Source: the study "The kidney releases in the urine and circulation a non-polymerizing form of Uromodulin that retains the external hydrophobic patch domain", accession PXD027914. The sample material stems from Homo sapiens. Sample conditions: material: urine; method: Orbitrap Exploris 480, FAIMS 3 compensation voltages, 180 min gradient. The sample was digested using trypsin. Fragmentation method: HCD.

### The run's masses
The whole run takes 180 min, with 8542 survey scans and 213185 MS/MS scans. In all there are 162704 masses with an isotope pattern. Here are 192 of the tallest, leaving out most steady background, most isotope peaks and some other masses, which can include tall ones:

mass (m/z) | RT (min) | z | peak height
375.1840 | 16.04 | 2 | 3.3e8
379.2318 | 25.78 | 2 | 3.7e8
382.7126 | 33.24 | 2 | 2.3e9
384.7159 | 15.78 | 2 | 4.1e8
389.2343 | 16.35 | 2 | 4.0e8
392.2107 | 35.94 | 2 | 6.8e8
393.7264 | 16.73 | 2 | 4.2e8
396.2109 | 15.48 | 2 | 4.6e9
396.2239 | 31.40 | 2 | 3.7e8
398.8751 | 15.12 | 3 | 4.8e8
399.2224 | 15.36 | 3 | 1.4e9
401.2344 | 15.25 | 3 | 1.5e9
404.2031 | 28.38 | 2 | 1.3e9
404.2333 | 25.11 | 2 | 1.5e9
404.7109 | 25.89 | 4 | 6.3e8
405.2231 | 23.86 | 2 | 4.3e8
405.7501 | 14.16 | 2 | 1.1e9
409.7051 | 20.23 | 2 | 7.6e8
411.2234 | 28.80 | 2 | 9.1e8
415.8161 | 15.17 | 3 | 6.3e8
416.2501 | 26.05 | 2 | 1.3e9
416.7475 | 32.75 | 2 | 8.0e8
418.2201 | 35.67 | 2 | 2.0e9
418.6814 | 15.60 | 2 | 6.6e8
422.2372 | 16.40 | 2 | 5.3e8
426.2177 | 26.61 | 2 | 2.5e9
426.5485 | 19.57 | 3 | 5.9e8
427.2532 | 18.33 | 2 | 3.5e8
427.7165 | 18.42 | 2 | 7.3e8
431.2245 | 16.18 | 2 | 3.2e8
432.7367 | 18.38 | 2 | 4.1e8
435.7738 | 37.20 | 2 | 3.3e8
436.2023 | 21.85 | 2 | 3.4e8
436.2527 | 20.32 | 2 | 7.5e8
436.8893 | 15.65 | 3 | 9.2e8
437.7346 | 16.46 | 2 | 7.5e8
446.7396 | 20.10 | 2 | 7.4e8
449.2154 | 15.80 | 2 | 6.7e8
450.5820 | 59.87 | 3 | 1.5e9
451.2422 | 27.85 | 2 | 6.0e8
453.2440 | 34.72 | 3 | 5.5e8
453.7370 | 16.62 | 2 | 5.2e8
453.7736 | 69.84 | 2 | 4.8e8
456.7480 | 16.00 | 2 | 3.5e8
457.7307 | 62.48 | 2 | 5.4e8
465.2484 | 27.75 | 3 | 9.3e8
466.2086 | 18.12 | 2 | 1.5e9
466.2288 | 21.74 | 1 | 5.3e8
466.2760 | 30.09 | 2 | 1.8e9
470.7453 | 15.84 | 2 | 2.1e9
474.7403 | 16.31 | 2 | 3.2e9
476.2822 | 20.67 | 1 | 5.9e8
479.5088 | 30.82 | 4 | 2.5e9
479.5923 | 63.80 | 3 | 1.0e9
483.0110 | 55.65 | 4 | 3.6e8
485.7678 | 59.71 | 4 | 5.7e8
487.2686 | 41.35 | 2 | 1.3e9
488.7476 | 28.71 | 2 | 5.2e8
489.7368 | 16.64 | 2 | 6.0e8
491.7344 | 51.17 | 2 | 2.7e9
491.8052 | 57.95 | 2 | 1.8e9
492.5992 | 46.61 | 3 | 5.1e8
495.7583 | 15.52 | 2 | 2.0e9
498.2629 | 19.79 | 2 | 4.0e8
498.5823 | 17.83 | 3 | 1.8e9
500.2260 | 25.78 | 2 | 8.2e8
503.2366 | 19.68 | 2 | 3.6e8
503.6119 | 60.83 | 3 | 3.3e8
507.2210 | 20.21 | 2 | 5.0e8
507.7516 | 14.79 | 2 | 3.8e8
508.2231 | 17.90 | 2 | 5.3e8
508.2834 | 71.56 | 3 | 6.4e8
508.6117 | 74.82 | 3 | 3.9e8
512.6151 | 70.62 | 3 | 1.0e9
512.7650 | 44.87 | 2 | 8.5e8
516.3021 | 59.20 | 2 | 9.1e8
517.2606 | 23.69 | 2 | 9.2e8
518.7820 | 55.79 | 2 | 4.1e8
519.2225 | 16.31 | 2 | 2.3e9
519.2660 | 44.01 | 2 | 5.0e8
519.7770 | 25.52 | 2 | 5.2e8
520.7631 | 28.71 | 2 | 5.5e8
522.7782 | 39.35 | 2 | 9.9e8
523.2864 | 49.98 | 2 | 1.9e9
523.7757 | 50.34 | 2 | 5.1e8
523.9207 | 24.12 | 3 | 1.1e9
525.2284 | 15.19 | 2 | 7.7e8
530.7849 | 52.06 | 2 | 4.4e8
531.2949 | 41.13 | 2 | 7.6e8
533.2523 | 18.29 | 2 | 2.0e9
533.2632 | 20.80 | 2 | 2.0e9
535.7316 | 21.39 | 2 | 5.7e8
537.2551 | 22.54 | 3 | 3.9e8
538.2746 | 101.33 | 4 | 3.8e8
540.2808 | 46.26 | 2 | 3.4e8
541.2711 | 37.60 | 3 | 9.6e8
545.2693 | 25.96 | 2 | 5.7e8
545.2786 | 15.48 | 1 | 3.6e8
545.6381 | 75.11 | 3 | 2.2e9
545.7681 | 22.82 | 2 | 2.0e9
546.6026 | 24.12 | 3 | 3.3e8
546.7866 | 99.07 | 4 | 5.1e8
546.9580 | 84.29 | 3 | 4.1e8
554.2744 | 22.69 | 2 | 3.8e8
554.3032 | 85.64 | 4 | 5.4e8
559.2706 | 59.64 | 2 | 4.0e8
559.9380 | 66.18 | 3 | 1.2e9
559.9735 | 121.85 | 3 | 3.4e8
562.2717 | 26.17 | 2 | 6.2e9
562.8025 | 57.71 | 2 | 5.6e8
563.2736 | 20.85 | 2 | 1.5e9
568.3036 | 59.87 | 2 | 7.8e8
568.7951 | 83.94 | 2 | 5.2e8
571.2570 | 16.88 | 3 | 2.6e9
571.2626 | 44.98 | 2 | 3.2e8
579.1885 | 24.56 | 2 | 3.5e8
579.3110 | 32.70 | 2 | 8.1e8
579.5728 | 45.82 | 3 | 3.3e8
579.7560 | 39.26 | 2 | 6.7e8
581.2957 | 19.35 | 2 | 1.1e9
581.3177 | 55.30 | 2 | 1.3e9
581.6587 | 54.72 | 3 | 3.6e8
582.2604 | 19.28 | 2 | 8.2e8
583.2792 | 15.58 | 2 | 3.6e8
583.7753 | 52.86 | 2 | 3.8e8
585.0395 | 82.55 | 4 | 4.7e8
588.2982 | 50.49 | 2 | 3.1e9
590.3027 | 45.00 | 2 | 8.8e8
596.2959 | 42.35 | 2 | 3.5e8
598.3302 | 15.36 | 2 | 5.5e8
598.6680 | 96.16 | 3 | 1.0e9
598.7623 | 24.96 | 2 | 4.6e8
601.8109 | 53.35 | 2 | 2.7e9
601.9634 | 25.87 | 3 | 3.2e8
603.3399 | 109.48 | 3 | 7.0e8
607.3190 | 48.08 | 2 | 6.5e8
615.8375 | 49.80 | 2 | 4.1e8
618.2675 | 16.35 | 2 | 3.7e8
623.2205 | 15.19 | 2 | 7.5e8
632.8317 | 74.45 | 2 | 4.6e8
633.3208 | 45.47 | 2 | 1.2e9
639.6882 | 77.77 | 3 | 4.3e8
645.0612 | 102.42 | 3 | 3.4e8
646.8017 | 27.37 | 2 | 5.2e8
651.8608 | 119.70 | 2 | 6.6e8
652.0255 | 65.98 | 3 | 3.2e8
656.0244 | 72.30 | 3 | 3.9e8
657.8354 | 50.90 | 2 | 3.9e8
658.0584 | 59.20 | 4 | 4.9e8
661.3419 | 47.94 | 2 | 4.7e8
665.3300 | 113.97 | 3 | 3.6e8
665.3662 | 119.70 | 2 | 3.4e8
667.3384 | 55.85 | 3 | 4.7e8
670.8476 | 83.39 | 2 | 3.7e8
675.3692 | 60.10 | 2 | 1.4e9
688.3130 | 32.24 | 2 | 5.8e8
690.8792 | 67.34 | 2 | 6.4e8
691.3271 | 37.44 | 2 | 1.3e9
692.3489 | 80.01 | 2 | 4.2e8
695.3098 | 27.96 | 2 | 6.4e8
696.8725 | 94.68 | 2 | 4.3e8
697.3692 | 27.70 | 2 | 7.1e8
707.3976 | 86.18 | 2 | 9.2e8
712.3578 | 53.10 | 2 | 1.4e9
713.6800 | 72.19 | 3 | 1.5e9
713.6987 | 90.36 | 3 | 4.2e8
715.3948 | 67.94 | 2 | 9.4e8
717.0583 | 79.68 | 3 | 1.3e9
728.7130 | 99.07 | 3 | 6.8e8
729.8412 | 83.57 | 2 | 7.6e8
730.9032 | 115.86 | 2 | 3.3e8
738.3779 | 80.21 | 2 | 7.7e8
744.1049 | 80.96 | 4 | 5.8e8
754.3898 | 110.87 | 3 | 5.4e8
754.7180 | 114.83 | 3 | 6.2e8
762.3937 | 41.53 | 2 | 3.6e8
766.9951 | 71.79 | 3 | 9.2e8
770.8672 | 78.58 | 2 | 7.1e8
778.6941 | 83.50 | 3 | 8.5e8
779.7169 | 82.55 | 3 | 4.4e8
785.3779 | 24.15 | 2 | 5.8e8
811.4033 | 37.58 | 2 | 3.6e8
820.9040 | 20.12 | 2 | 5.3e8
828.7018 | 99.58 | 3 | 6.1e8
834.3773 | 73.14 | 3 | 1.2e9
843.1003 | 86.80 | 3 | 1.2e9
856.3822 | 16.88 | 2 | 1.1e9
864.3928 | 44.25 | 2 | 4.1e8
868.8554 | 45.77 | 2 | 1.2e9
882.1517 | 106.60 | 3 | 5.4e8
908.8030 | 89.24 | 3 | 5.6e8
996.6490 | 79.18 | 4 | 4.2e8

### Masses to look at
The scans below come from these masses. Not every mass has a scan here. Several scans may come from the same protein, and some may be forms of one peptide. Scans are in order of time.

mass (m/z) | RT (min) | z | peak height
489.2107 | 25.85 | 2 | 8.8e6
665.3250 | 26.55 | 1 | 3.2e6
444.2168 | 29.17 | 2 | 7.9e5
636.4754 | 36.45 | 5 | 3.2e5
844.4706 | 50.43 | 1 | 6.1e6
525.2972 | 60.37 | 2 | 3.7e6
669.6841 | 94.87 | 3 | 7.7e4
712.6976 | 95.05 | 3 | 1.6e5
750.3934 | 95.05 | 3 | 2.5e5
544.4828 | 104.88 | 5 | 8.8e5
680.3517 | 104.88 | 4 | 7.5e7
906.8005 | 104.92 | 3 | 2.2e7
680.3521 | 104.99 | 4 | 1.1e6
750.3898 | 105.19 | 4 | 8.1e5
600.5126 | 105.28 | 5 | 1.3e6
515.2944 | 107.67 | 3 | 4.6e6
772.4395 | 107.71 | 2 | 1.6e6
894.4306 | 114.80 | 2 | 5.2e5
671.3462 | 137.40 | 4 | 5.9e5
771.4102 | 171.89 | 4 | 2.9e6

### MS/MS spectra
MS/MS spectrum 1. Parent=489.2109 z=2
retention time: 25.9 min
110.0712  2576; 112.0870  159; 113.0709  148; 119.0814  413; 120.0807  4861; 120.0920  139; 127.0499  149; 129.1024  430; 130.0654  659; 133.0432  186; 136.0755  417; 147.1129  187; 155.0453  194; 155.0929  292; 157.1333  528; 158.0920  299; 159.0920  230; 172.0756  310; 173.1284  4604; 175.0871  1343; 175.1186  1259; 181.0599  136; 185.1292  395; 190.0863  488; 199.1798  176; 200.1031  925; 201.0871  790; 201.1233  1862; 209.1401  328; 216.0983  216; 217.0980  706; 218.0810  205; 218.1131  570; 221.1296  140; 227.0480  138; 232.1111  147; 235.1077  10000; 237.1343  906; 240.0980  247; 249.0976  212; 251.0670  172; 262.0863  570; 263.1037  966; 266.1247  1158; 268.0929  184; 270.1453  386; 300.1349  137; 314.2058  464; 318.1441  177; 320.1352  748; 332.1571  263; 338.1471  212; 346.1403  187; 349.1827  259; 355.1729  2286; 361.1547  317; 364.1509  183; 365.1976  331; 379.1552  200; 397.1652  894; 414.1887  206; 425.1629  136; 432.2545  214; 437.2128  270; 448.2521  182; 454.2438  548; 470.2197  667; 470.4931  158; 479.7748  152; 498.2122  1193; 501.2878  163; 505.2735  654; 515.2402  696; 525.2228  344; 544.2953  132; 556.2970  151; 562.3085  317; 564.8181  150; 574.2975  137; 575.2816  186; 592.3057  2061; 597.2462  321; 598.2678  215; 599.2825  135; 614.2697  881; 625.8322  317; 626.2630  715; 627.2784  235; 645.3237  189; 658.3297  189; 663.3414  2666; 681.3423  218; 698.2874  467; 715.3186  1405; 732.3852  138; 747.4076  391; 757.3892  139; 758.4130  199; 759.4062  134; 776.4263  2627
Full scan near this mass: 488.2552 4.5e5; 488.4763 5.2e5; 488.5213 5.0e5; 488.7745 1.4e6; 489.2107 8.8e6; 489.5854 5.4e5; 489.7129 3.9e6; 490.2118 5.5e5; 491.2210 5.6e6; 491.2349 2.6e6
Candidate sequences:
1) DFTC(cam)VHQA | 98%
From: Plasma protease C1 inhibitor (SERPING1, P05155)
Identified fragments: [(110.0712, "immonium H"), (120.0807, "immonium F"), (133.0432, "immonium C(cam)"), (200.1031, "y2-H2O+"), (201.0871, "y2-NH3+"), (218.1131, "y2+"), (235.1077, "a2+"), (263.1037, "b2+"), (338.1471, "y3-NH3+"), (346.1403, "b3-H2O+"), (355.1729, "y3+"), (361.1547, "int. TC(cam)V"), (364.1509, "b3+"), (397.1652, "int. C(cam)VH"), (437.2128, "y4-NH3+"), (454.2438, "y4+"), (498.2122, "int. TC(cam)VH"), (525.2228, "int. C(cam)VHQ"), (597.2462, "y5-NH3+"), (614.2697, "y5+"), (698.2874, "y6-NH3+"), (715.3186, "y6+")]

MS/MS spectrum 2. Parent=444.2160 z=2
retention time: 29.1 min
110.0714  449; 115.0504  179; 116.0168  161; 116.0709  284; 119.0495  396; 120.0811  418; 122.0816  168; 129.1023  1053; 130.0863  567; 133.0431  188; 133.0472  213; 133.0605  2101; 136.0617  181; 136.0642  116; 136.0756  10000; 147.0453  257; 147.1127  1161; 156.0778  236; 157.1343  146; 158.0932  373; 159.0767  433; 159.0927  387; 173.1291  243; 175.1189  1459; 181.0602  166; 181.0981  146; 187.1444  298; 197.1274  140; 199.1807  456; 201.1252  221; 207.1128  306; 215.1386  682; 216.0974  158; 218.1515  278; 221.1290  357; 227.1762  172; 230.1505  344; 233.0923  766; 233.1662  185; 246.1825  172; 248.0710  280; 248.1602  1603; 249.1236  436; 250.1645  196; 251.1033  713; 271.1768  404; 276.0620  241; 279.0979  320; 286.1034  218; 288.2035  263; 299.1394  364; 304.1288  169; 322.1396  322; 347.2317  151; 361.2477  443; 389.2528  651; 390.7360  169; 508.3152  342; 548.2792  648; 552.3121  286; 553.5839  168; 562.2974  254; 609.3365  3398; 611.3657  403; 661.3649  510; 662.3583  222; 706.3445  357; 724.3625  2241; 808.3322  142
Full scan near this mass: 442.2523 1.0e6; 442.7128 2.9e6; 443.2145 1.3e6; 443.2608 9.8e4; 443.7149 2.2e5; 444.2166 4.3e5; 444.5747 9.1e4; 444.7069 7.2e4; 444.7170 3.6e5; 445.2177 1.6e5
Candidate sequences:
1) YDGYTLR | 99%
From: Complement factor B (CFB, P00751)
Identified fragments: [(136.0756, "immonium Y"), (158.0932, "y1-NH3+"), (175.1189, "y1+"), (187.1444, "int. TL-CO"), (197.1274, "int. TL-H2O"), (215.1386, "int. TL"), (251.1033, "a2+"), (271.1768, "y2-NH3+"), (279.0979, "b2+"), (288.2035, "y2+"), (304.1288, "int. GYT-H2O"), (322.1396, "int. GYT"), (389.2528, "y3+"), (552.3121, "y4+"), (609.3365, "y5+"), (724.3625, "y6+")]

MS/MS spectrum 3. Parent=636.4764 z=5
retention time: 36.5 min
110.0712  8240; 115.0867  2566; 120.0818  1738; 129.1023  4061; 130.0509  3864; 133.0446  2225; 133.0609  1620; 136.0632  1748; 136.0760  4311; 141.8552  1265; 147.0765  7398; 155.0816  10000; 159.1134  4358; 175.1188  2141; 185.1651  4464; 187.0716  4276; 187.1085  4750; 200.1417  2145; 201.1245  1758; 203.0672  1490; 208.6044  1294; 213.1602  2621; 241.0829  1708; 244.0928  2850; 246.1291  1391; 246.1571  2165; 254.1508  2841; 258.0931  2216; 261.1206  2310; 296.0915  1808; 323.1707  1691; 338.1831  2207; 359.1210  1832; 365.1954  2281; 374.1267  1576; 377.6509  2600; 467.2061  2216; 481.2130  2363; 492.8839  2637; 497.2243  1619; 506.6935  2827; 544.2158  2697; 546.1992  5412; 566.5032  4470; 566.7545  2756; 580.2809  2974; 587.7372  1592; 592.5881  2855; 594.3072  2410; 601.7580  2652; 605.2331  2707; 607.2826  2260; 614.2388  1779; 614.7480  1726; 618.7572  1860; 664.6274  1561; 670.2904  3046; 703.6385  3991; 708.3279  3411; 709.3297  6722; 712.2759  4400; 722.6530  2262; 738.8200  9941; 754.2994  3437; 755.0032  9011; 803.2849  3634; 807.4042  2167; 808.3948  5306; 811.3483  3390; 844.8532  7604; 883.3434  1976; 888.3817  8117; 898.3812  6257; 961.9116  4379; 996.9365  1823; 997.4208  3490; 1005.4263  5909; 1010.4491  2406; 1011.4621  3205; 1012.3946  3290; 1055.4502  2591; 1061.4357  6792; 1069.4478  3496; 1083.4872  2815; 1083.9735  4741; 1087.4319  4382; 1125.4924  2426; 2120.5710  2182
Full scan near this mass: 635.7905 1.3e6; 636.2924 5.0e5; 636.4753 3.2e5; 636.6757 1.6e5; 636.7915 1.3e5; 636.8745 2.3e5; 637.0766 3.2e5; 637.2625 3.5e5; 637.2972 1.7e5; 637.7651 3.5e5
Candidate sequences:
1) AAQC(cam)DPC(cam)IPGVSFSPDHHTRPHC(cam)ESC(cam)R | 99%
From: CD27 antigen (CD27, P26842)
Identified fragments: [(110.0712, "immonium H"), (115.0867, "a2+"), (120.0818, "immonium F"), (133.0446, "immonium C(cam)"), (175.1188, "y1+"), (254.1508, "int. PGV"), (492.8839, "y11+++"), (546.1992, "b5+"), (592.5881, "y14+++"), (601.7580, "y9++"), (670.2904, "y10++"), (703.6385, "y17+++"), (722.6530, "y18+++"), (738.8200, "y11++"), (755.0032, "y19+++"), (803.2849, "b7+"), (844.8532, "y13++"), (888.3817, "y14++"), (961.9116, "y15++"), (1005.4263, "y16++"), (1083.4872, "y18++")]

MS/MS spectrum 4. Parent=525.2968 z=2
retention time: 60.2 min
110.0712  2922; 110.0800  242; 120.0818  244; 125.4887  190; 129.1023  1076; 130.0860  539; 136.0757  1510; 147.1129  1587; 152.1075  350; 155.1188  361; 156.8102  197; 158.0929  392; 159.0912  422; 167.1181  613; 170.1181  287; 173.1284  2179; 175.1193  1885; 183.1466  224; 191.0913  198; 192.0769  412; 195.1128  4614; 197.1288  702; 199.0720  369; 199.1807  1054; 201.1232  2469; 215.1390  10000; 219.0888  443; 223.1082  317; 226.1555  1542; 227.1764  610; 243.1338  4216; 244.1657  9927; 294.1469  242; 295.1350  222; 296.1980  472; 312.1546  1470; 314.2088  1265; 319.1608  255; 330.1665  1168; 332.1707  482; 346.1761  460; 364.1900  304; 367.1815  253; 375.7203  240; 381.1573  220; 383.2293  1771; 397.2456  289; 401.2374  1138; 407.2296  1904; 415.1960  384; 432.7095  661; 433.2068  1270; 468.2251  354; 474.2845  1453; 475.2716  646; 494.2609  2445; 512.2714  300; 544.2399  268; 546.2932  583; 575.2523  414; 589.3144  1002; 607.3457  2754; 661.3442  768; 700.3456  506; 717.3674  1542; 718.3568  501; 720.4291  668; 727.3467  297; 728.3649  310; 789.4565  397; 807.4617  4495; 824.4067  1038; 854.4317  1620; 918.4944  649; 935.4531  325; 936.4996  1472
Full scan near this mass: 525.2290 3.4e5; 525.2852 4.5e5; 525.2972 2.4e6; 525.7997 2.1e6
Candidate sequences:
1) LESILSYPK | 99%
From: Plasma protease C1 inhibitor (SERPING1, P05155)
Identified fragments: [(129.1023, "y1-H2O+"), (130.0860, "y1-NH3+"), (136.0757, "immonium Y"), (147.1129, "y1+"), (173.1284, "int. SI-CO"), (199.1807, "int. IL-CO"), (201.1232, "int. SI"), (215.1390, "a2+"), (226.1555, "y2-H2O+"), (227.1764, "int. IL"), (243.1338, "b2+"), (244.1657, "y2+"), (296.1980, "int. SIL-H2O"), (312.1546, "b3-H2O+"), (314.2088, "int. SIL"), (330.1665, "b3+"), (346.1761, "int. LSY-H2O"), (364.1900, "int. LSY"), (401.2374, "int. SILS"), (407.2296, "y3+"), (494.2609, "y4+"), (607.3457, "y5+"), (720.4291, "y6+"), (789.4565, "y7-H2O+"), (807.4617, "y7+"), (918.4944, "y8-H2O+"), (936.4996, "y8+")]

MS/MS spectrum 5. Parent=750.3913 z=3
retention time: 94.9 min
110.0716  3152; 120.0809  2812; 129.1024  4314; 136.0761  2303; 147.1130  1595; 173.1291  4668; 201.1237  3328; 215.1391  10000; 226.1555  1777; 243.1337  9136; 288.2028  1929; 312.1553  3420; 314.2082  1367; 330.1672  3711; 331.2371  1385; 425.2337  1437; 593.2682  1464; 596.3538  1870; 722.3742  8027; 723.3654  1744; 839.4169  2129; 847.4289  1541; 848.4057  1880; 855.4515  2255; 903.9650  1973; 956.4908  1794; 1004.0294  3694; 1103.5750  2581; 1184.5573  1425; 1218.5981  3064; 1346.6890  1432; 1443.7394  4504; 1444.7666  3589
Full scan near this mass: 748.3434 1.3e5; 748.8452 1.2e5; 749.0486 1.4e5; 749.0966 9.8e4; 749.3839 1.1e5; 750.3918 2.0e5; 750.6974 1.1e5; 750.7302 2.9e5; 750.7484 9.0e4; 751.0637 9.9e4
Relative to scan 4, the neutral mass is about 1199.57 Da heavier. Recurring here: that scan's b2+, b3+ and y1+. Shifted by that mass: that scan's y2+ to 1443.7394 (y12+ here).
Candidate sequences:
1) LESILSYPKDFTC(cam)VHQALK | 99%
From: Plasma protease C1 inhibitor (SERPING1, P05155)
Identified fragments: [(110.0716, "immonium H"), (120.0809, "immonium F"), (129.1024, "y1-H2O+"), (136.0761, "immonium Y"), (147.1130, "y1+"), (173.1291, "int. SI-CO"), (201.1237, "int. SI"), (215.1391, "a2+"), (226.1555, "int. PK"), (243.1337, "b2+"), (312.1553, "b3-H2O+"), (314.2082, "y3-NH3+"), (330.1672, "b3+"), (331.2371, "y3+"), (425.2337, "b4-H2O+"), (596.3538, "y5+"), (722.3742, "y12++"), (847.4289, "y14++"), (855.4515, "y7+"), (903.9650, "y15++"), (956.4908, "y8+"), (1004.0294, "y17++"), (1103.5750, "y9+"), (1218.5981, "y10+"), (1346.6890, "y11+"), (1443.7394, "y12+")]

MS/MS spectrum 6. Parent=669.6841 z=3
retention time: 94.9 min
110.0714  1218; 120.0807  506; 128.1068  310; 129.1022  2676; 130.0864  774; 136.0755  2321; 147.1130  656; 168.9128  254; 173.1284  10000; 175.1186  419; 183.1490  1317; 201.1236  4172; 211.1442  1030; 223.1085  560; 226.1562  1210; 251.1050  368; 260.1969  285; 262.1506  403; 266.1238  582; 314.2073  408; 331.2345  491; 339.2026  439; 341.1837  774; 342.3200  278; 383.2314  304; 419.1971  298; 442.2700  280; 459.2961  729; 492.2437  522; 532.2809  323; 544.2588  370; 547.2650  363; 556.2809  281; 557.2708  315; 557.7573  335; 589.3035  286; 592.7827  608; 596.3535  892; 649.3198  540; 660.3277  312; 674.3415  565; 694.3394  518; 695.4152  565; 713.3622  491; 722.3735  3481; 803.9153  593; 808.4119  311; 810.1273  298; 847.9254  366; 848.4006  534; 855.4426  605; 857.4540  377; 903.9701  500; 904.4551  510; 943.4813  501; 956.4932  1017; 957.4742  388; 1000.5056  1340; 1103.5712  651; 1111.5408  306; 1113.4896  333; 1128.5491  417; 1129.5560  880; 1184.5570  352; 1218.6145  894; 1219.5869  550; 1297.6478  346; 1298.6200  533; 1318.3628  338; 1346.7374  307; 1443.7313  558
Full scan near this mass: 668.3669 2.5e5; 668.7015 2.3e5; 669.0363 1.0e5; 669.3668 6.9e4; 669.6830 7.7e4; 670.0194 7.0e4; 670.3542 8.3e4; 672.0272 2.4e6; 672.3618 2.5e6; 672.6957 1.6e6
Against scan 5, the neutral mass is about 242.12 Da lighter. Shared peaks include scan 5's y5+, y7+, y8+, y9+, y10+, y12+, y12++ and y15++.
Candidate sequences:
1) SILSYPKDFTC(cam)VHQALK | 99%
From: Plasma protease C1 inhibitor (SERPING1, P05155)
Identified fragments: [(110.0714, "immonium H"), (120.0807, "immonium F"), (129.1022, "y1-H2O+"), (130.0864, "y1-NH3+"), (136.0755, "immonium Y"), (147.1130, "y1+"), (173.1284, "a2+"), (201.1236, "b2+"), (223.1085, "int. SY-CO"), (226.1562, "int. PK"), (251.1050, "int. SY"), (260.1969, "y2+"), (266.1238, "int. HQ"), (314.2073, "b3+"), (331.2345, "y3+"), (341.1837, "int. PKD"), (383.2314, "b4-H2O+"), (442.2700, "y4-NH3+"), (459.2961, "y4+"), (492.2437, "int. KDFT"), (596.3535, "y5+"), (695.4152, "y6+"), (713.3622, "y12-H2O++"), (722.3735, "y12++"), (803.9153, "y13++"), (855.4426, "y7+"), (903.9701, "y15++"), (956.4932, "y8+"), (1103.5712, "y9+"), (1218.6145, "y10+"), (1443.7313, "y12+")]

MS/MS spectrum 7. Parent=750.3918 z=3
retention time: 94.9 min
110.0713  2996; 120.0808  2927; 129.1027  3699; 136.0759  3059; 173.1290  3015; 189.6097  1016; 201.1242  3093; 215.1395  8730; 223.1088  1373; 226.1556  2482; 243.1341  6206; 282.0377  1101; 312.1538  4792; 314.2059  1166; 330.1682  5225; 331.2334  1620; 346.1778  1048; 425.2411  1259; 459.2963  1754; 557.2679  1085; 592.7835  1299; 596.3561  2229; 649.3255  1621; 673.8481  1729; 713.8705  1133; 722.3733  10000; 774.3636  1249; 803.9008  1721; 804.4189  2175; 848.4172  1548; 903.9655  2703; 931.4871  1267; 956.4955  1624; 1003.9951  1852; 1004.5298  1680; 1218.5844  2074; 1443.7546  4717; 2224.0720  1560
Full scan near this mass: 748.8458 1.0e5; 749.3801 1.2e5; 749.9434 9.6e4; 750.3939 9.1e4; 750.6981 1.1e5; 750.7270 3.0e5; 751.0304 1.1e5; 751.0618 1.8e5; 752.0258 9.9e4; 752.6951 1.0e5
Same precursor as scan 5 and at about the same time. Recurring here: scan 5's b3+, y3+, y5+, y8+, y10+, y12+, y12++ and y15++.
Candidate sequences:
1) LESILSYPKDFTC(cam)VHQALK | 99%
From: Plasma protease C1 inhibitor (SERPING1, P05155)
Identified fragments: [(110.0713, "immonium H"), (120.0808, "immonium F"), (129.1027, "y1-H2O+"), (136.0759, "immonium Y"), (173.1290, "int. SI-CO"), (201.1242, "int. SI"), (215.1395, "a2+"), (226.1556, "int. PK"), (243.1341, "b2+"), (312.1538, "b3-H2O+"), (314.2059, "y3-NH3+"), (330.1682, "b3+"), (331.2334, "y3+"), (425.2411, "b4-H2O+"), (459.2963, "y4+"), (596.3561, "y5+"), (673.8481, "y11++"), (713.8705, "y12-NH3++"), (722.3733, "y12++"), (803.9008, "y13++"), (903.9655, "y15++"), (956.4955, "y8+"), (1218.5844, "y10+"), (1443.7546, "y12+")]

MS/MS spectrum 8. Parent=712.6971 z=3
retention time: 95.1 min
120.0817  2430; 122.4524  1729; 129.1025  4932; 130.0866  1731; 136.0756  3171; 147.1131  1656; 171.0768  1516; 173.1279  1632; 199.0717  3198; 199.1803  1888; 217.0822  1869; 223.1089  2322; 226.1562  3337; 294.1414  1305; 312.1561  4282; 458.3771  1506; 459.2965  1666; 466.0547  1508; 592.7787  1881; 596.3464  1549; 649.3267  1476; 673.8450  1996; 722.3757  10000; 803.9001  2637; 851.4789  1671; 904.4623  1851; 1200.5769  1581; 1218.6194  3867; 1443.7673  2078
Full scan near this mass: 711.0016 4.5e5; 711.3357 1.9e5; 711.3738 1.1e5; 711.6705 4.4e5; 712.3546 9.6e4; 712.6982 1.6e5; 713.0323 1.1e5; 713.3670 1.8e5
Relative to scan 5, this peptide measures about 113.08 Da lighter. The two peak together, so the shorter may have broken off the longer in the ion source. The peaks in common include that scan's y1+, y5+, y12+ and y12++. Shifted by that mass: that scan's b3+ to 217.0822 (b2+ here).
Candidate sequences:
1) ESILSYPKDFTC(cam)VHQALK | 90%
From: Plasma protease C1 inhibitor (SERPING1, P05155)
Identified fragments: [(120.0817, "immonium F"), (129.1025, "y1-H2O+"), (130.0866, "y1-NH3+"), (136.0756, "immonium Y"), (147.1131, "y1+"), (199.0717, "b2-H2O+"), (217.0822, "b2+"), (226.1562, "int. PK"), (312.1561, "b3-H2O+"), (459.2965, "y4+"), (596.3464, "y5+"), (673.8450, "y11++"), (722.3757, "y12++"), (803.9001, "y13++"), (1200.5769, "y10-H2O+"), (1443.7673, "y12+")]

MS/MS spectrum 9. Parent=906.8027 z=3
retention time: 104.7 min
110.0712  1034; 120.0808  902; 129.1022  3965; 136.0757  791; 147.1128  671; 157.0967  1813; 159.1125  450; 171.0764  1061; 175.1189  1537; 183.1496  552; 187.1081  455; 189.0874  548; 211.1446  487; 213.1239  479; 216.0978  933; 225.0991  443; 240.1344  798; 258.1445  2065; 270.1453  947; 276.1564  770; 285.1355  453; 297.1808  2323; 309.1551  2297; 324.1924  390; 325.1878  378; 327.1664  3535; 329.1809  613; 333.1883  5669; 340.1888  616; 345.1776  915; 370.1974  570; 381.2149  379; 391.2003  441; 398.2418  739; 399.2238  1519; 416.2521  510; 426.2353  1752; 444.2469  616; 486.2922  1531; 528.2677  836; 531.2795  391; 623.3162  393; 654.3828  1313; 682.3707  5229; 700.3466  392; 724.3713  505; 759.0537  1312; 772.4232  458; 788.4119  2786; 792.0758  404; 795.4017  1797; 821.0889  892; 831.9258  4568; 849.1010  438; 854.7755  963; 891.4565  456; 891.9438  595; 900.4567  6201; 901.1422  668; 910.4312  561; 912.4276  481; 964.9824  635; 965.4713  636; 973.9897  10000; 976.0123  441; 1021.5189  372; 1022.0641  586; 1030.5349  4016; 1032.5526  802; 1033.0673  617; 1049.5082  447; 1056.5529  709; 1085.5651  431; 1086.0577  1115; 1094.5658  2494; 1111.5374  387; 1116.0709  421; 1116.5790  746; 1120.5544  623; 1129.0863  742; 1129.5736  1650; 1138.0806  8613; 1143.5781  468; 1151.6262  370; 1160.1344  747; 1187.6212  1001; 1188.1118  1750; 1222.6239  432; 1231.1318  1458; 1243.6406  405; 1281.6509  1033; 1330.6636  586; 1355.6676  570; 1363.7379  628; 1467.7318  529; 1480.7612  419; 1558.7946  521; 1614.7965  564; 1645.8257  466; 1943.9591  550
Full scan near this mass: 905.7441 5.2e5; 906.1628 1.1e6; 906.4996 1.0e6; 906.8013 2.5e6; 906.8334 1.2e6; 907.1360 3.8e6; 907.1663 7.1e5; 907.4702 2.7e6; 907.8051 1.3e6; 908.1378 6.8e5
Candidate sequences:
1) GVTSVSQIFHSPDLAIRDTFVN(deam)ASR | 98%
From: Plasma protease C1 inhibitor (SERPING1, P05155)
Identified fragments: [(110.0712, "immonium H"), (120.0808, "immonium F"), (129.1022, "a2+"), (157.0967, "b2+"), (159.1125, "int. SV-CO"), (171.0764, "int. TS-H2O"), (175.1189, "y1+"), (187.1081, "int. SV"), (189.0874, "int. TS"), (216.0978, "y4-NH3++"), (225.0991, "int. HS"), (240.1344, "b3-H2O+"), (258.1445, "b3+"), (285.1355, "int. FH"), (327.1664, "b4-H2O+"), (329.1809, "int. SQI"), (333.1883, "y3+"), (345.1776, "b4+"), (416.2521, "a5+"), (426.2353, "b5-H2O+"), (444.2469, "b5+"), (531.2795, "b6+"), (682.3707, "y12++"), (772.4232, "b8+"), (788.4119, "y14++"), (795.4017, "y7+"), (821.0889, "y22+++"), (831.9258, "y15++"), (854.7755, "y23+++"), (891.4565, "y16-H2O++"), (891.9438, "y16-NH3++"), (900.4567, "y16++"), (910.4312, "y8+"), (964.9824, "y17-H2O++"), (965.4713, "y17-NH3++"), (973.9897, "y17++"), (1021.5189, "y18-H2O++"), (1030.5349, "y18++"), (1049.5082, "y9-NH3+"), (1056.5529, "b10+"), (1085.5651, "y19-H2O++"), (1086.0577, "y19-NH3++"), (1094.5658, "y19++"), (1129.0863, "y20-H2O++"), (1129.5736, "y20-NH3++"), (1138.0806, "y20++"), (1143.5781, "b11+"), (1187.6212, "y21++"), (1222.6239, "b12-H2O+"), (1231.1318, "y22++"), (1281.6509, "y23++"), (1355.6676, "b13+"), (1363.7379, "y12+"), (1558.7946, "y14-NH3+"), (1645.8257, "y15-NH3+")]

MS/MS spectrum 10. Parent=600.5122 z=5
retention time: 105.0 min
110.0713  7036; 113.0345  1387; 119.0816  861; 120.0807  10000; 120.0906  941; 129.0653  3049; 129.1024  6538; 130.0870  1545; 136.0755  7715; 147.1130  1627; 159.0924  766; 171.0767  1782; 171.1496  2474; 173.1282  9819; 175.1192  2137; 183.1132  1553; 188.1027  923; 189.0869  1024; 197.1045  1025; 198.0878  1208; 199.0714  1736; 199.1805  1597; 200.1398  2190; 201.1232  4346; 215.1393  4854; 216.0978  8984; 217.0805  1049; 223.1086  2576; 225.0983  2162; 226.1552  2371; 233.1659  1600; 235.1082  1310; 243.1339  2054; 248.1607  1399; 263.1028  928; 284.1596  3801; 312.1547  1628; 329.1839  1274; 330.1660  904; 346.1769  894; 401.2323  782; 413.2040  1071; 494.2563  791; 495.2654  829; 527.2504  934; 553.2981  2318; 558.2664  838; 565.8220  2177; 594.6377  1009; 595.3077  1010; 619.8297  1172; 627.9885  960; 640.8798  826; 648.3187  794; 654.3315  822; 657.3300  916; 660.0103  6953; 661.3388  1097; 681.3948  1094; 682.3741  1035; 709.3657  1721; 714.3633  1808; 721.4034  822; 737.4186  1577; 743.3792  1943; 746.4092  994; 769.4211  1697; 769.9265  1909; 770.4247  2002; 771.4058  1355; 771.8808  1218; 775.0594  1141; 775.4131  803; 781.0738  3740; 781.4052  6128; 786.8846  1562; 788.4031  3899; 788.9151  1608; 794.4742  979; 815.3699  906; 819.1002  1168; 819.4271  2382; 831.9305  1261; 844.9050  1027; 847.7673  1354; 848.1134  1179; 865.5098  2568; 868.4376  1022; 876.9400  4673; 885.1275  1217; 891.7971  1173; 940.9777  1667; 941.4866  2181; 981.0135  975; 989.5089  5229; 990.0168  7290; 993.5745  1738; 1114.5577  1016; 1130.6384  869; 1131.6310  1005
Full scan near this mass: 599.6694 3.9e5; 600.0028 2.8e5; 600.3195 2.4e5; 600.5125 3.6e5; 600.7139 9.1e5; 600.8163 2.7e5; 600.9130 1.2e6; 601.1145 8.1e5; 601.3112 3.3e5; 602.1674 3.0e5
Candidate sequences:
1) TNLESILSYPKDFTC(cam)VHQALKGFTTK | 99%
From: Plasma protease C1 inhibitor (SERPING1, P05155)
Identified fragments: [(110.0713, "immonium H"), (120.0807, "immonium F"), (129.1024, "y1-H2O+"), (130.0870, "y1-NH3+"), (136.0755, "immonium Y"), (147.1130, "y1+"), (173.1282, "int. SI-CO"), (183.1132, "int. SI-H2O"), (188.1027, "a2+"), (189.0869, "int. ES-CO"), (198.0878, "b2-H2O+"), (199.0714, "b2-NH3+"), (201.1232, "int. SI"), (215.1393, "int. LE-CO"), (216.0978, "b2+"), (217.0805, "int. ES"), (226.1552, "int. PK"), (235.1082, "int. DF-CO"), (243.1339, "int. LE"), (248.1607, "y2+"), (263.1028, "int. DF"), (312.1547, "b3-NH3+"), (329.1839, "b3+"), (330.1660, "int. LES"), (527.2504, "b5-H2O+"), (553.2981, "y5+"), (565.8220, "y10++"), (660.0103, "y17+++"), (681.3948, "y6+"), (714.3633, "y18+++"), (743.3792, "y19+++"), (781.0738, "y20+++"), (781.4052, "y20+++ M+1"), (794.4742, "y7+"), (819.4271, "y14++"), (847.7673, "y22+++"), (865.5098, "y8+"), (868.4376, "y15-NH3++"), (876.9400, "y15++"), (940.9777, "y16++"), (941.4866, "y16++ M+1"), (981.0135, "y17-NH3++"), (989.5089, "y17++"), (990.0168, "y17++ M+1"), (993.5745, "y9+"), (1114.5577, "y19++"), (1130.6384, "y10+")]

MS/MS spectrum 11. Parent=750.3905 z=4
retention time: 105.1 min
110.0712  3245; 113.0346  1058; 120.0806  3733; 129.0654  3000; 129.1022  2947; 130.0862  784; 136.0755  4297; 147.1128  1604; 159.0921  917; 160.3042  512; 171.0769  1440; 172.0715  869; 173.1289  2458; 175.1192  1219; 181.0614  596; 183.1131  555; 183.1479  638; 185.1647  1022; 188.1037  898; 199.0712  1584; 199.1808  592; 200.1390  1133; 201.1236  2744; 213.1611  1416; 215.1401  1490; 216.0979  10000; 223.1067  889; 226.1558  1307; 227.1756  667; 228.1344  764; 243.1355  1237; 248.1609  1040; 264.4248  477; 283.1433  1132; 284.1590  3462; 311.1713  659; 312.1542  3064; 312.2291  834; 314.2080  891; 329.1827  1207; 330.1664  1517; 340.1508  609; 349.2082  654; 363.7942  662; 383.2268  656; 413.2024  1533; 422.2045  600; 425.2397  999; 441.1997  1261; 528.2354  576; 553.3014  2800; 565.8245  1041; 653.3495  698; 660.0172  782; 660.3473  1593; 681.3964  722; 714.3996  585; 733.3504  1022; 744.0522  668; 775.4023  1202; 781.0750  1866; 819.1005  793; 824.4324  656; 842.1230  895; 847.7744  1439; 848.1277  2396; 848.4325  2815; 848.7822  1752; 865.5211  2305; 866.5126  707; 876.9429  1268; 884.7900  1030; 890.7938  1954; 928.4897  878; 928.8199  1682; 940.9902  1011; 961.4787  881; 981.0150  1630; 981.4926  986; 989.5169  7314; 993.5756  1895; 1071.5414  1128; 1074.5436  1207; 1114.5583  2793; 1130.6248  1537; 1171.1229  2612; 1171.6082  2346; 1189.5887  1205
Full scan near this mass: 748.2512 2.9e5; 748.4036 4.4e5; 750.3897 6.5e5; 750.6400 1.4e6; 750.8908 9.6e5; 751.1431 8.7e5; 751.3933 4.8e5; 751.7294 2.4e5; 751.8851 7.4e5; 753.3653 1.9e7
Same neutral mass as scan 10, in a different charge state and at about the same time. Shared peaks include that scan's y10++, y15++, y16++, y17++, y17+++, y19++, y20+++ and y22+++.
Candidate sequences:
1) TNLESILSYPKDFTC(cam)VHQALKGFTTK | 99%
From: Plasma protease C1 inhibitor (SERPING1, P05155)
Identified fragments: [(110.0712, "immonium H"), (120.0806, "immonium F"), (129.1022, "y1-H2O+"), (130.0862, "y1-NH3+"), (136.0755, "immonium Y"), (147.1128, "y1+"), (173.1289, "int. SI-CO"), (183.1131, "int. SI-H2O"), (188.1037, "a2+"), (199.0712, "b2-NH3+"), (199.1808, "int. IL-CO"), (200.1390, "int. NL-CO"), (201.1236, "int. SI"), (215.1401, "int. LE-CO"), (216.0979, "b2+"), (226.1558, "int. PK"), (227.1756, "int. IL"), (228.1344, "int. NL"), (243.1355, "int. LE"), (248.1609, "y2+"), (311.1713, "b3-H2O+"), (312.1542, "b3-NH3+"), (314.2080, "int. SIL"), (329.1827, "b3+"), (330.1664, "int. LES"), (349.2082, "y3+"), (441.1997, "b4-NH3+"), (528.2354, "b5-NH3+"), (553.3014, "y5+"), (565.8245, "y10++"), (660.0172, "y17+++"), (660.3473, "y17+++ M+1"), (681.3964, "y6+"), (781.0750, "y20+++"), (847.7744, "y22+++"), (865.5211, "y8+"), (876.9429, "y15++"), (890.7938, "y23+++"), (928.4897, "y24+++"), (928.8199, "y24+++ M+1"), (940.9902, "y16++"), (981.0150, "y17-NH3++"), (989.5169, "y17++"), (993.5756, "y9+"), (1114.5583, "y19++"), (1130.6248, "y10+"), (1171.1229, "y20++")]

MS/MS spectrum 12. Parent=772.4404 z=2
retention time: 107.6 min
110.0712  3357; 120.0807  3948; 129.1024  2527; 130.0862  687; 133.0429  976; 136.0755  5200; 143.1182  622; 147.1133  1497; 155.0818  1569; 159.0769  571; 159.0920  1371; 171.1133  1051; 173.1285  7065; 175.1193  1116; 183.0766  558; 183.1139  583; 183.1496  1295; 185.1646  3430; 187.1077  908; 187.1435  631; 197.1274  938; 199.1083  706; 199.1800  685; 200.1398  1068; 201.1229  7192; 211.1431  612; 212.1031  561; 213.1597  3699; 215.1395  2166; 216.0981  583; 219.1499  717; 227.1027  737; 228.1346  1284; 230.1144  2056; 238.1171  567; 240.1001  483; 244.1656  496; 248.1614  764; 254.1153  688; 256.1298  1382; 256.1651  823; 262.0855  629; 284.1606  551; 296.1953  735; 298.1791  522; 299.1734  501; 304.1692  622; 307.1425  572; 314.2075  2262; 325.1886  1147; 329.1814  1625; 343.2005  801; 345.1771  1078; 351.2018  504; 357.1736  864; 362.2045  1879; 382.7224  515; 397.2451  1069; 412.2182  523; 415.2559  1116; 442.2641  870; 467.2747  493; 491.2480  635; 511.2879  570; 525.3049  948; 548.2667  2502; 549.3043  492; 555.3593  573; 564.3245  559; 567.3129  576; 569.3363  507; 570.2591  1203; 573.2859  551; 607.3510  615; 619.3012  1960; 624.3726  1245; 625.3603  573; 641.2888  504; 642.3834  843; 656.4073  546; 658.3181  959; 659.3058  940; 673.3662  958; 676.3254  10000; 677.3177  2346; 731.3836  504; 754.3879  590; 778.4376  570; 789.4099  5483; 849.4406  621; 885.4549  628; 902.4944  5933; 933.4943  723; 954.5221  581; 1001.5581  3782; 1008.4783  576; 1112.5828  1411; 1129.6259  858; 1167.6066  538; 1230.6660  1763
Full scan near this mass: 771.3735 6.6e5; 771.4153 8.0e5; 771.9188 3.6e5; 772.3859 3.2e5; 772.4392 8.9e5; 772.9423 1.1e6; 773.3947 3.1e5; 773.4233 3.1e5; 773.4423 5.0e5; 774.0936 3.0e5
Candidate sequences:
1) SLLTQVLLGAGENTK | 99%
From: Plasma protease C1 inhibitor (SERPING1, P05155)
Identified fragments: [(129.1024, "y1-H2O+"), (130.0862, "y1-NH3+"), (143.1182, "int. LG-CO"), (147.1133, "y1+"), (171.1133, "int. LG"), (173.1285, "a2+"), (183.1139, "b2-H2O+"), (185.1646, "int. VL-CO"), (187.1435, "int. LT-CO"), (197.1274, "int. LT-H2O"), (200.1398, "int. QV-CO"), (201.1229, "b2+"), (212.1031, "int. TQ-H2O"), (213.1597, "int. VL"), (215.1395, "int. LT"), (216.0981, "int. NT"), (228.1346, "int. QV"), (230.1144, "int. TQ"), (248.1614, "y2+"), (296.1953, "b3-H2O+"), (299.1734, "int. LGAG"), (314.2075, "b3+"), (325.1886, "int. LTQ-H2O"), (329.1814, "int. TQV"), (343.2005, "int. LTQ"), (345.1771, "y3-NH3+"), (362.2045, "y3+"), (397.2451, "b4-H2O+"), (415.2559, "b4+"), (442.2641, "int. LTQV"), (491.2480, "y4+"), (525.3049, "b5-H2O+"), (548.2667, "y5+"), (619.3012, "y6+"), (624.3726, "b6-H2O+"), (625.3603, "b6-NH3+"), (642.3834, "b6+"), (658.3181, "y7-H2O+"), (659.3058, "y7-NH3+"), (676.3254, "y7+"), (789.4099, "y8+"), (885.4549, "y9-NH3+"), (902.4944, "y9+"), (1001.5581, "y10+"), (1112.5828, "y11-NH3+"), (1129.6259, "y11+"), (1230.6660, "y12+")]

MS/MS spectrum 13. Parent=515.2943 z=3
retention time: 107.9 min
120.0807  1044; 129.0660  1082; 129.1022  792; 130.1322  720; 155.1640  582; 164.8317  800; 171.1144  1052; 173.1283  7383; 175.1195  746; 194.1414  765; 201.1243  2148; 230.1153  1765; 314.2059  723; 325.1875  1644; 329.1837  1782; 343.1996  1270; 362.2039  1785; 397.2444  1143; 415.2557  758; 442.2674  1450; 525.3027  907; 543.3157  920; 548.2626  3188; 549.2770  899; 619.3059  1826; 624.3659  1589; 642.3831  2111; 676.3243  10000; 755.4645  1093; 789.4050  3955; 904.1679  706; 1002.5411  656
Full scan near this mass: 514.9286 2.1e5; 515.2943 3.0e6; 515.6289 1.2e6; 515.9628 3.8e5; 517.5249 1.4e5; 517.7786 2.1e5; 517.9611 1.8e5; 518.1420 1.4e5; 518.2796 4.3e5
Same neutral mass as scan 12, at another charge and at about the same time. Recurring here: scan 12's b3+, b4+, b6+, y3+, y5+, y6+, y7+ and y8+.
Candidate sequences:
1) SLLTQVLLGAGENTK | 99%
From: Plasma protease C1 inhibitor (SERPING1, P05155)
Identified fragments: [(129.0660, "int. GA"), (129.1022, "y1-H2O+"), (171.1144, "int. LG"), (173.1283, "a2+"), (201.1243, "b2+"), (230.1153, "int. TQ"), (314.2059, "b3+"), (325.1875, "int. LTQ-H2O"), (329.1837, "int. TQV"), (343.1996, "int. LTQ"), (362.2039, "y3+"), (397.2444, "b4-H2O+"), (415.2557, "b4+"), (442.2674, "int. LTQV"), (525.3027, "b5-H2O+"), (543.3157, "b5+"), (548.2626, "y5+"), (619.3059, "y6+"), (624.3659, "b6-H2O+"), (642.3831, "b6+"), (676.3243, "y7+"), (755.4645, "b7+"), (789.4050, "y8+")]

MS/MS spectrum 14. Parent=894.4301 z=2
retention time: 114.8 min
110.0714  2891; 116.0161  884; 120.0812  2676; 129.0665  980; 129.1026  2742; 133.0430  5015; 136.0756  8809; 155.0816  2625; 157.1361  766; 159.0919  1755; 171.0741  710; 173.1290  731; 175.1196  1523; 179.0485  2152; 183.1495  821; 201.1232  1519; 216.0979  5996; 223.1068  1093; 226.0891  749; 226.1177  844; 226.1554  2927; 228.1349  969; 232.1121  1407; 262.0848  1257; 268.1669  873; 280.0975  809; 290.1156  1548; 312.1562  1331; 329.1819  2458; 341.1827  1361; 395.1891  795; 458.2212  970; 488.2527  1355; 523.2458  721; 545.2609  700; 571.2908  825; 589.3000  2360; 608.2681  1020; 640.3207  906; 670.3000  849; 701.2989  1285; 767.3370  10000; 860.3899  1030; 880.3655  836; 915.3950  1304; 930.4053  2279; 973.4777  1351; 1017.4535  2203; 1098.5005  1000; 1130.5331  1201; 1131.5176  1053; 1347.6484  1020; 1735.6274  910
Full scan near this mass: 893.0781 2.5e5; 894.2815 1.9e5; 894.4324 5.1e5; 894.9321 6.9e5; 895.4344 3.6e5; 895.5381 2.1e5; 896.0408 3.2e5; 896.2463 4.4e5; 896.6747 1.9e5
Candidate sequences:
1) TNLESILSYPKDFTC(cam) | 99%
From: Plasma protease C1 inhibitor (SERPING1, P05155)
Identified fragments: [(120.0812, "immonium F"), (133.0430, "immonium C(cam)"), (136.0756, "immonium Y"), (173.1290, "int. SI-CO"), (179.0485, "y1+"), (201.1232, "int. SI"), (216.0979, "b2+"), (226.1554, "int. PK"), (228.1349, "int. NL"), (262.0848, "y2-H2O+"), (280.0975, "y2+"), (312.1562, "b3-NH3+"), (329.1819, "b3+"), (341.1827, "int. PKD"), (458.2212, "b4+"), (488.2527, "int. PKDF"), (545.2609, "b5+"), (589.3000, "int. PKDFT"), (640.3207, "b6-H2O+"), (767.3370, "y6+"), (930.4053, "y7+"), (1017.4535, "y8+"), (1130.5331, "y9+")]

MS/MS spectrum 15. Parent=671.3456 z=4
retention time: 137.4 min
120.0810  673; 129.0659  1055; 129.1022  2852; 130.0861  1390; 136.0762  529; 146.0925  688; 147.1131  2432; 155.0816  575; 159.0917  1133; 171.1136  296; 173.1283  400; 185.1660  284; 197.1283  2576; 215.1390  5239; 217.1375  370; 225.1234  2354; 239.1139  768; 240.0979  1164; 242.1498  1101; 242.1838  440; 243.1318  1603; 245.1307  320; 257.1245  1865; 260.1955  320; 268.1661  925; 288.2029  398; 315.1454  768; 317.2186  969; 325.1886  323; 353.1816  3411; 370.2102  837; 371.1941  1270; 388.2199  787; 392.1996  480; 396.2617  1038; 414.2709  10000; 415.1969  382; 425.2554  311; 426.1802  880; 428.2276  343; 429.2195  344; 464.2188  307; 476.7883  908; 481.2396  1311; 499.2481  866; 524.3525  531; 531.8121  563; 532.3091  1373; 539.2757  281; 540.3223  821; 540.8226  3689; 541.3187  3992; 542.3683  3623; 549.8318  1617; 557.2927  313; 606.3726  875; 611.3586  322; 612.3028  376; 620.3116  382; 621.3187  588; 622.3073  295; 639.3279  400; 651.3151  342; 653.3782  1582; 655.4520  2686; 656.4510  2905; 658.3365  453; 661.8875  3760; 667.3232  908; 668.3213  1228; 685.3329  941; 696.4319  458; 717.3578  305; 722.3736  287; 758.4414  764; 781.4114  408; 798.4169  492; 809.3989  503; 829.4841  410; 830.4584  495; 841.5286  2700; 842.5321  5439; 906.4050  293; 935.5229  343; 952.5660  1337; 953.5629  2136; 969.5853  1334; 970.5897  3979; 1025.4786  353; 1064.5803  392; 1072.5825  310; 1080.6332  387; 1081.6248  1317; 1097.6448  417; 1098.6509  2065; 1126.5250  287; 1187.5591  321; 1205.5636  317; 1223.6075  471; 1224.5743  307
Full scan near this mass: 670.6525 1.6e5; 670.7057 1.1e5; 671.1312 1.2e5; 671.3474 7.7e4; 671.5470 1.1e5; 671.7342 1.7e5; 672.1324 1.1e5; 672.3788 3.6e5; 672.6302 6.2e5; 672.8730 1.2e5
Candidate sequences:
1) MLFVEPILEVSSLPTTN(deam)STTNSATK selected as M+1 | 80%
From: Plasma protease C1 inhibitor (SERPING1, P05155), if the peptide is right
Identified fragments: [(120.0810, "immonium F"), (129.1022, "y1-H2O+"), (130.0861, "y1-NH3+"), (147.1131, "y1+"), (217.1375, "a2+"), (245.1307, "b2+"), (388.2199, "y4-H2O+"), (392.1996, "b3+"), (612.3028, "y12++"), (620.3116, "b5+"), (621.3187, "y6+"), (717.3578, "b6+"), (722.3736, "y7+"), (809.3989, "y8+"), (830.4584, "b7+"), (906.4050, "y9-H2O+"), (1025.4786, "y10+"), (1072.5825, "b9+"), (1126.5250, "y11+"), (1205.5636, "y12-H2O+")]

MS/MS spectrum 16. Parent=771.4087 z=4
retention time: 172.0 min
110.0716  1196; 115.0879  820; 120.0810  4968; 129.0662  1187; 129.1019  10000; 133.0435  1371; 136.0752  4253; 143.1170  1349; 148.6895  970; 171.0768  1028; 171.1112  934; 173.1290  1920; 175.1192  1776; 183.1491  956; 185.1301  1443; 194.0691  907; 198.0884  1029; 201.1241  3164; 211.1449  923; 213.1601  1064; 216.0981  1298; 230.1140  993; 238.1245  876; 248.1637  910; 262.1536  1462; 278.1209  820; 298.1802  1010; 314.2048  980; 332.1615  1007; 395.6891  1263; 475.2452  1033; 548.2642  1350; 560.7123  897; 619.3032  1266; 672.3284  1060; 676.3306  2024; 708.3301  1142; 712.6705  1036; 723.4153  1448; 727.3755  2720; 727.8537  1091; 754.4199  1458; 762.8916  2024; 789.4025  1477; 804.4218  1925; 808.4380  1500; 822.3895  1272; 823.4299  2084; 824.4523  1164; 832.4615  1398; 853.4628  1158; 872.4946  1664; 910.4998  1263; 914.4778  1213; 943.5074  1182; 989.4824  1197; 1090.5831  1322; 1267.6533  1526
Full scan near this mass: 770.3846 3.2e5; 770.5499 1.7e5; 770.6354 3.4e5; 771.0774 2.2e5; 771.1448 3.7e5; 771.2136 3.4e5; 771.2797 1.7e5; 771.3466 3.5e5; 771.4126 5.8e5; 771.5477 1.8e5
Against scan 12, this peptide measures about 1538.74 Da heavier. The peaks in common include that scan's y2+, y5+, y6+, y7+ and y8+.
Candidate sequences:
1) KVETNM(ox)AFSPFSIASLLTQVLLGAGENTK | 60%
From: Plasma protease C1 inhibitor (SERPING1, P05155), if the peptide is right
Identified fragments: [(120.0810, "immonium F"), (129.1019, "y1-H2O+"), (211.1449, "b2-NH3+"), (248.1637, "y2+"), (395.6891, "b7++"), (548.2642, "y5+"), (619.3032, "y6+"), (676.3306, "y7+"), (789.4025, "y8+")]

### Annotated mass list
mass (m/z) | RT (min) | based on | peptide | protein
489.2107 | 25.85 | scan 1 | DFTC(cam)VHQA | SERPING1
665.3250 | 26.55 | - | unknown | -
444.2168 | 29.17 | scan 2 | YDGYTLR | CFB
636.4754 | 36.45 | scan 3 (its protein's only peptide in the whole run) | AAQC(cam)DPC(cam)IPGVSFSPDHHTRPHC(cam)ESC(cam)R | CD27 (rests on one peptide)
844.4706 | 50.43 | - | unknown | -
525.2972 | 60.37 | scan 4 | LESILSYPK | SERPING1
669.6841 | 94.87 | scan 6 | SILSYPKDFTC(cam)VHQALK | SERPING1
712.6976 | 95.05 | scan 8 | ESILSYPKDFTC(cam)VHQALK | SERPING1
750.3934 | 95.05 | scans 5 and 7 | LESILSYPKDFTC(cam)VHQALK | SERPING1
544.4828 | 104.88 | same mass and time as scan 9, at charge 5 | GVTSVSQIFHSPDLAIRDTFVN(deam)ASR | SERPING1
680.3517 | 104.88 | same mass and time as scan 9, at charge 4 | GVTSVSQIFHSPDLAIRDTFVN(deam)ASR | SERPING1
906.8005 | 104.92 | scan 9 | GVTSVSQIFHSPDLAIRDTFVN(deam)ASR | SERPING1
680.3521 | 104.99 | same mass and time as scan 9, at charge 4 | GVTSVSQIFHSPDLAIRDTFVN(deam)ASR | SERPING1
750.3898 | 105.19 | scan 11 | TNLESILSYPKDFTC(cam)VHQALKGFTTK | SERPING1
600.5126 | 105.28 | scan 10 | TNLESILSYPKDFTC(cam)VHQALKGFTTK | SERPING1
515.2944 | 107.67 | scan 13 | SLLTQVLLGAGENTK | SERPING1
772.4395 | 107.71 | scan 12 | SLLTQVLLGAGENTK | SERPING1
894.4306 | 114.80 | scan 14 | TNLESILSYPKDFTC(cam) | SERPING1
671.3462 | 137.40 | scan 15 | MLFVEPILEVSSLPTTN(deam)STTNSATK selected as M+1 (uncertain) | SERPING1, if the peptide is right
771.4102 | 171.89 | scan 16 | KVETNM(ox)AFSPFSIASLLTQVLLGAGENTK (uncertain) | SERPING1, if the peptide is right

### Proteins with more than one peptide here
- Scans 1, 4, 5, 6, 7, 8, 9, 10, 11, 12, 13 and 14: 9 peptides of Plasma protease C1 inhibitor (SERPING1, P05155). These scans cover residues 176-241 of its 500 residues. Scans 15 and 16 may belong here too.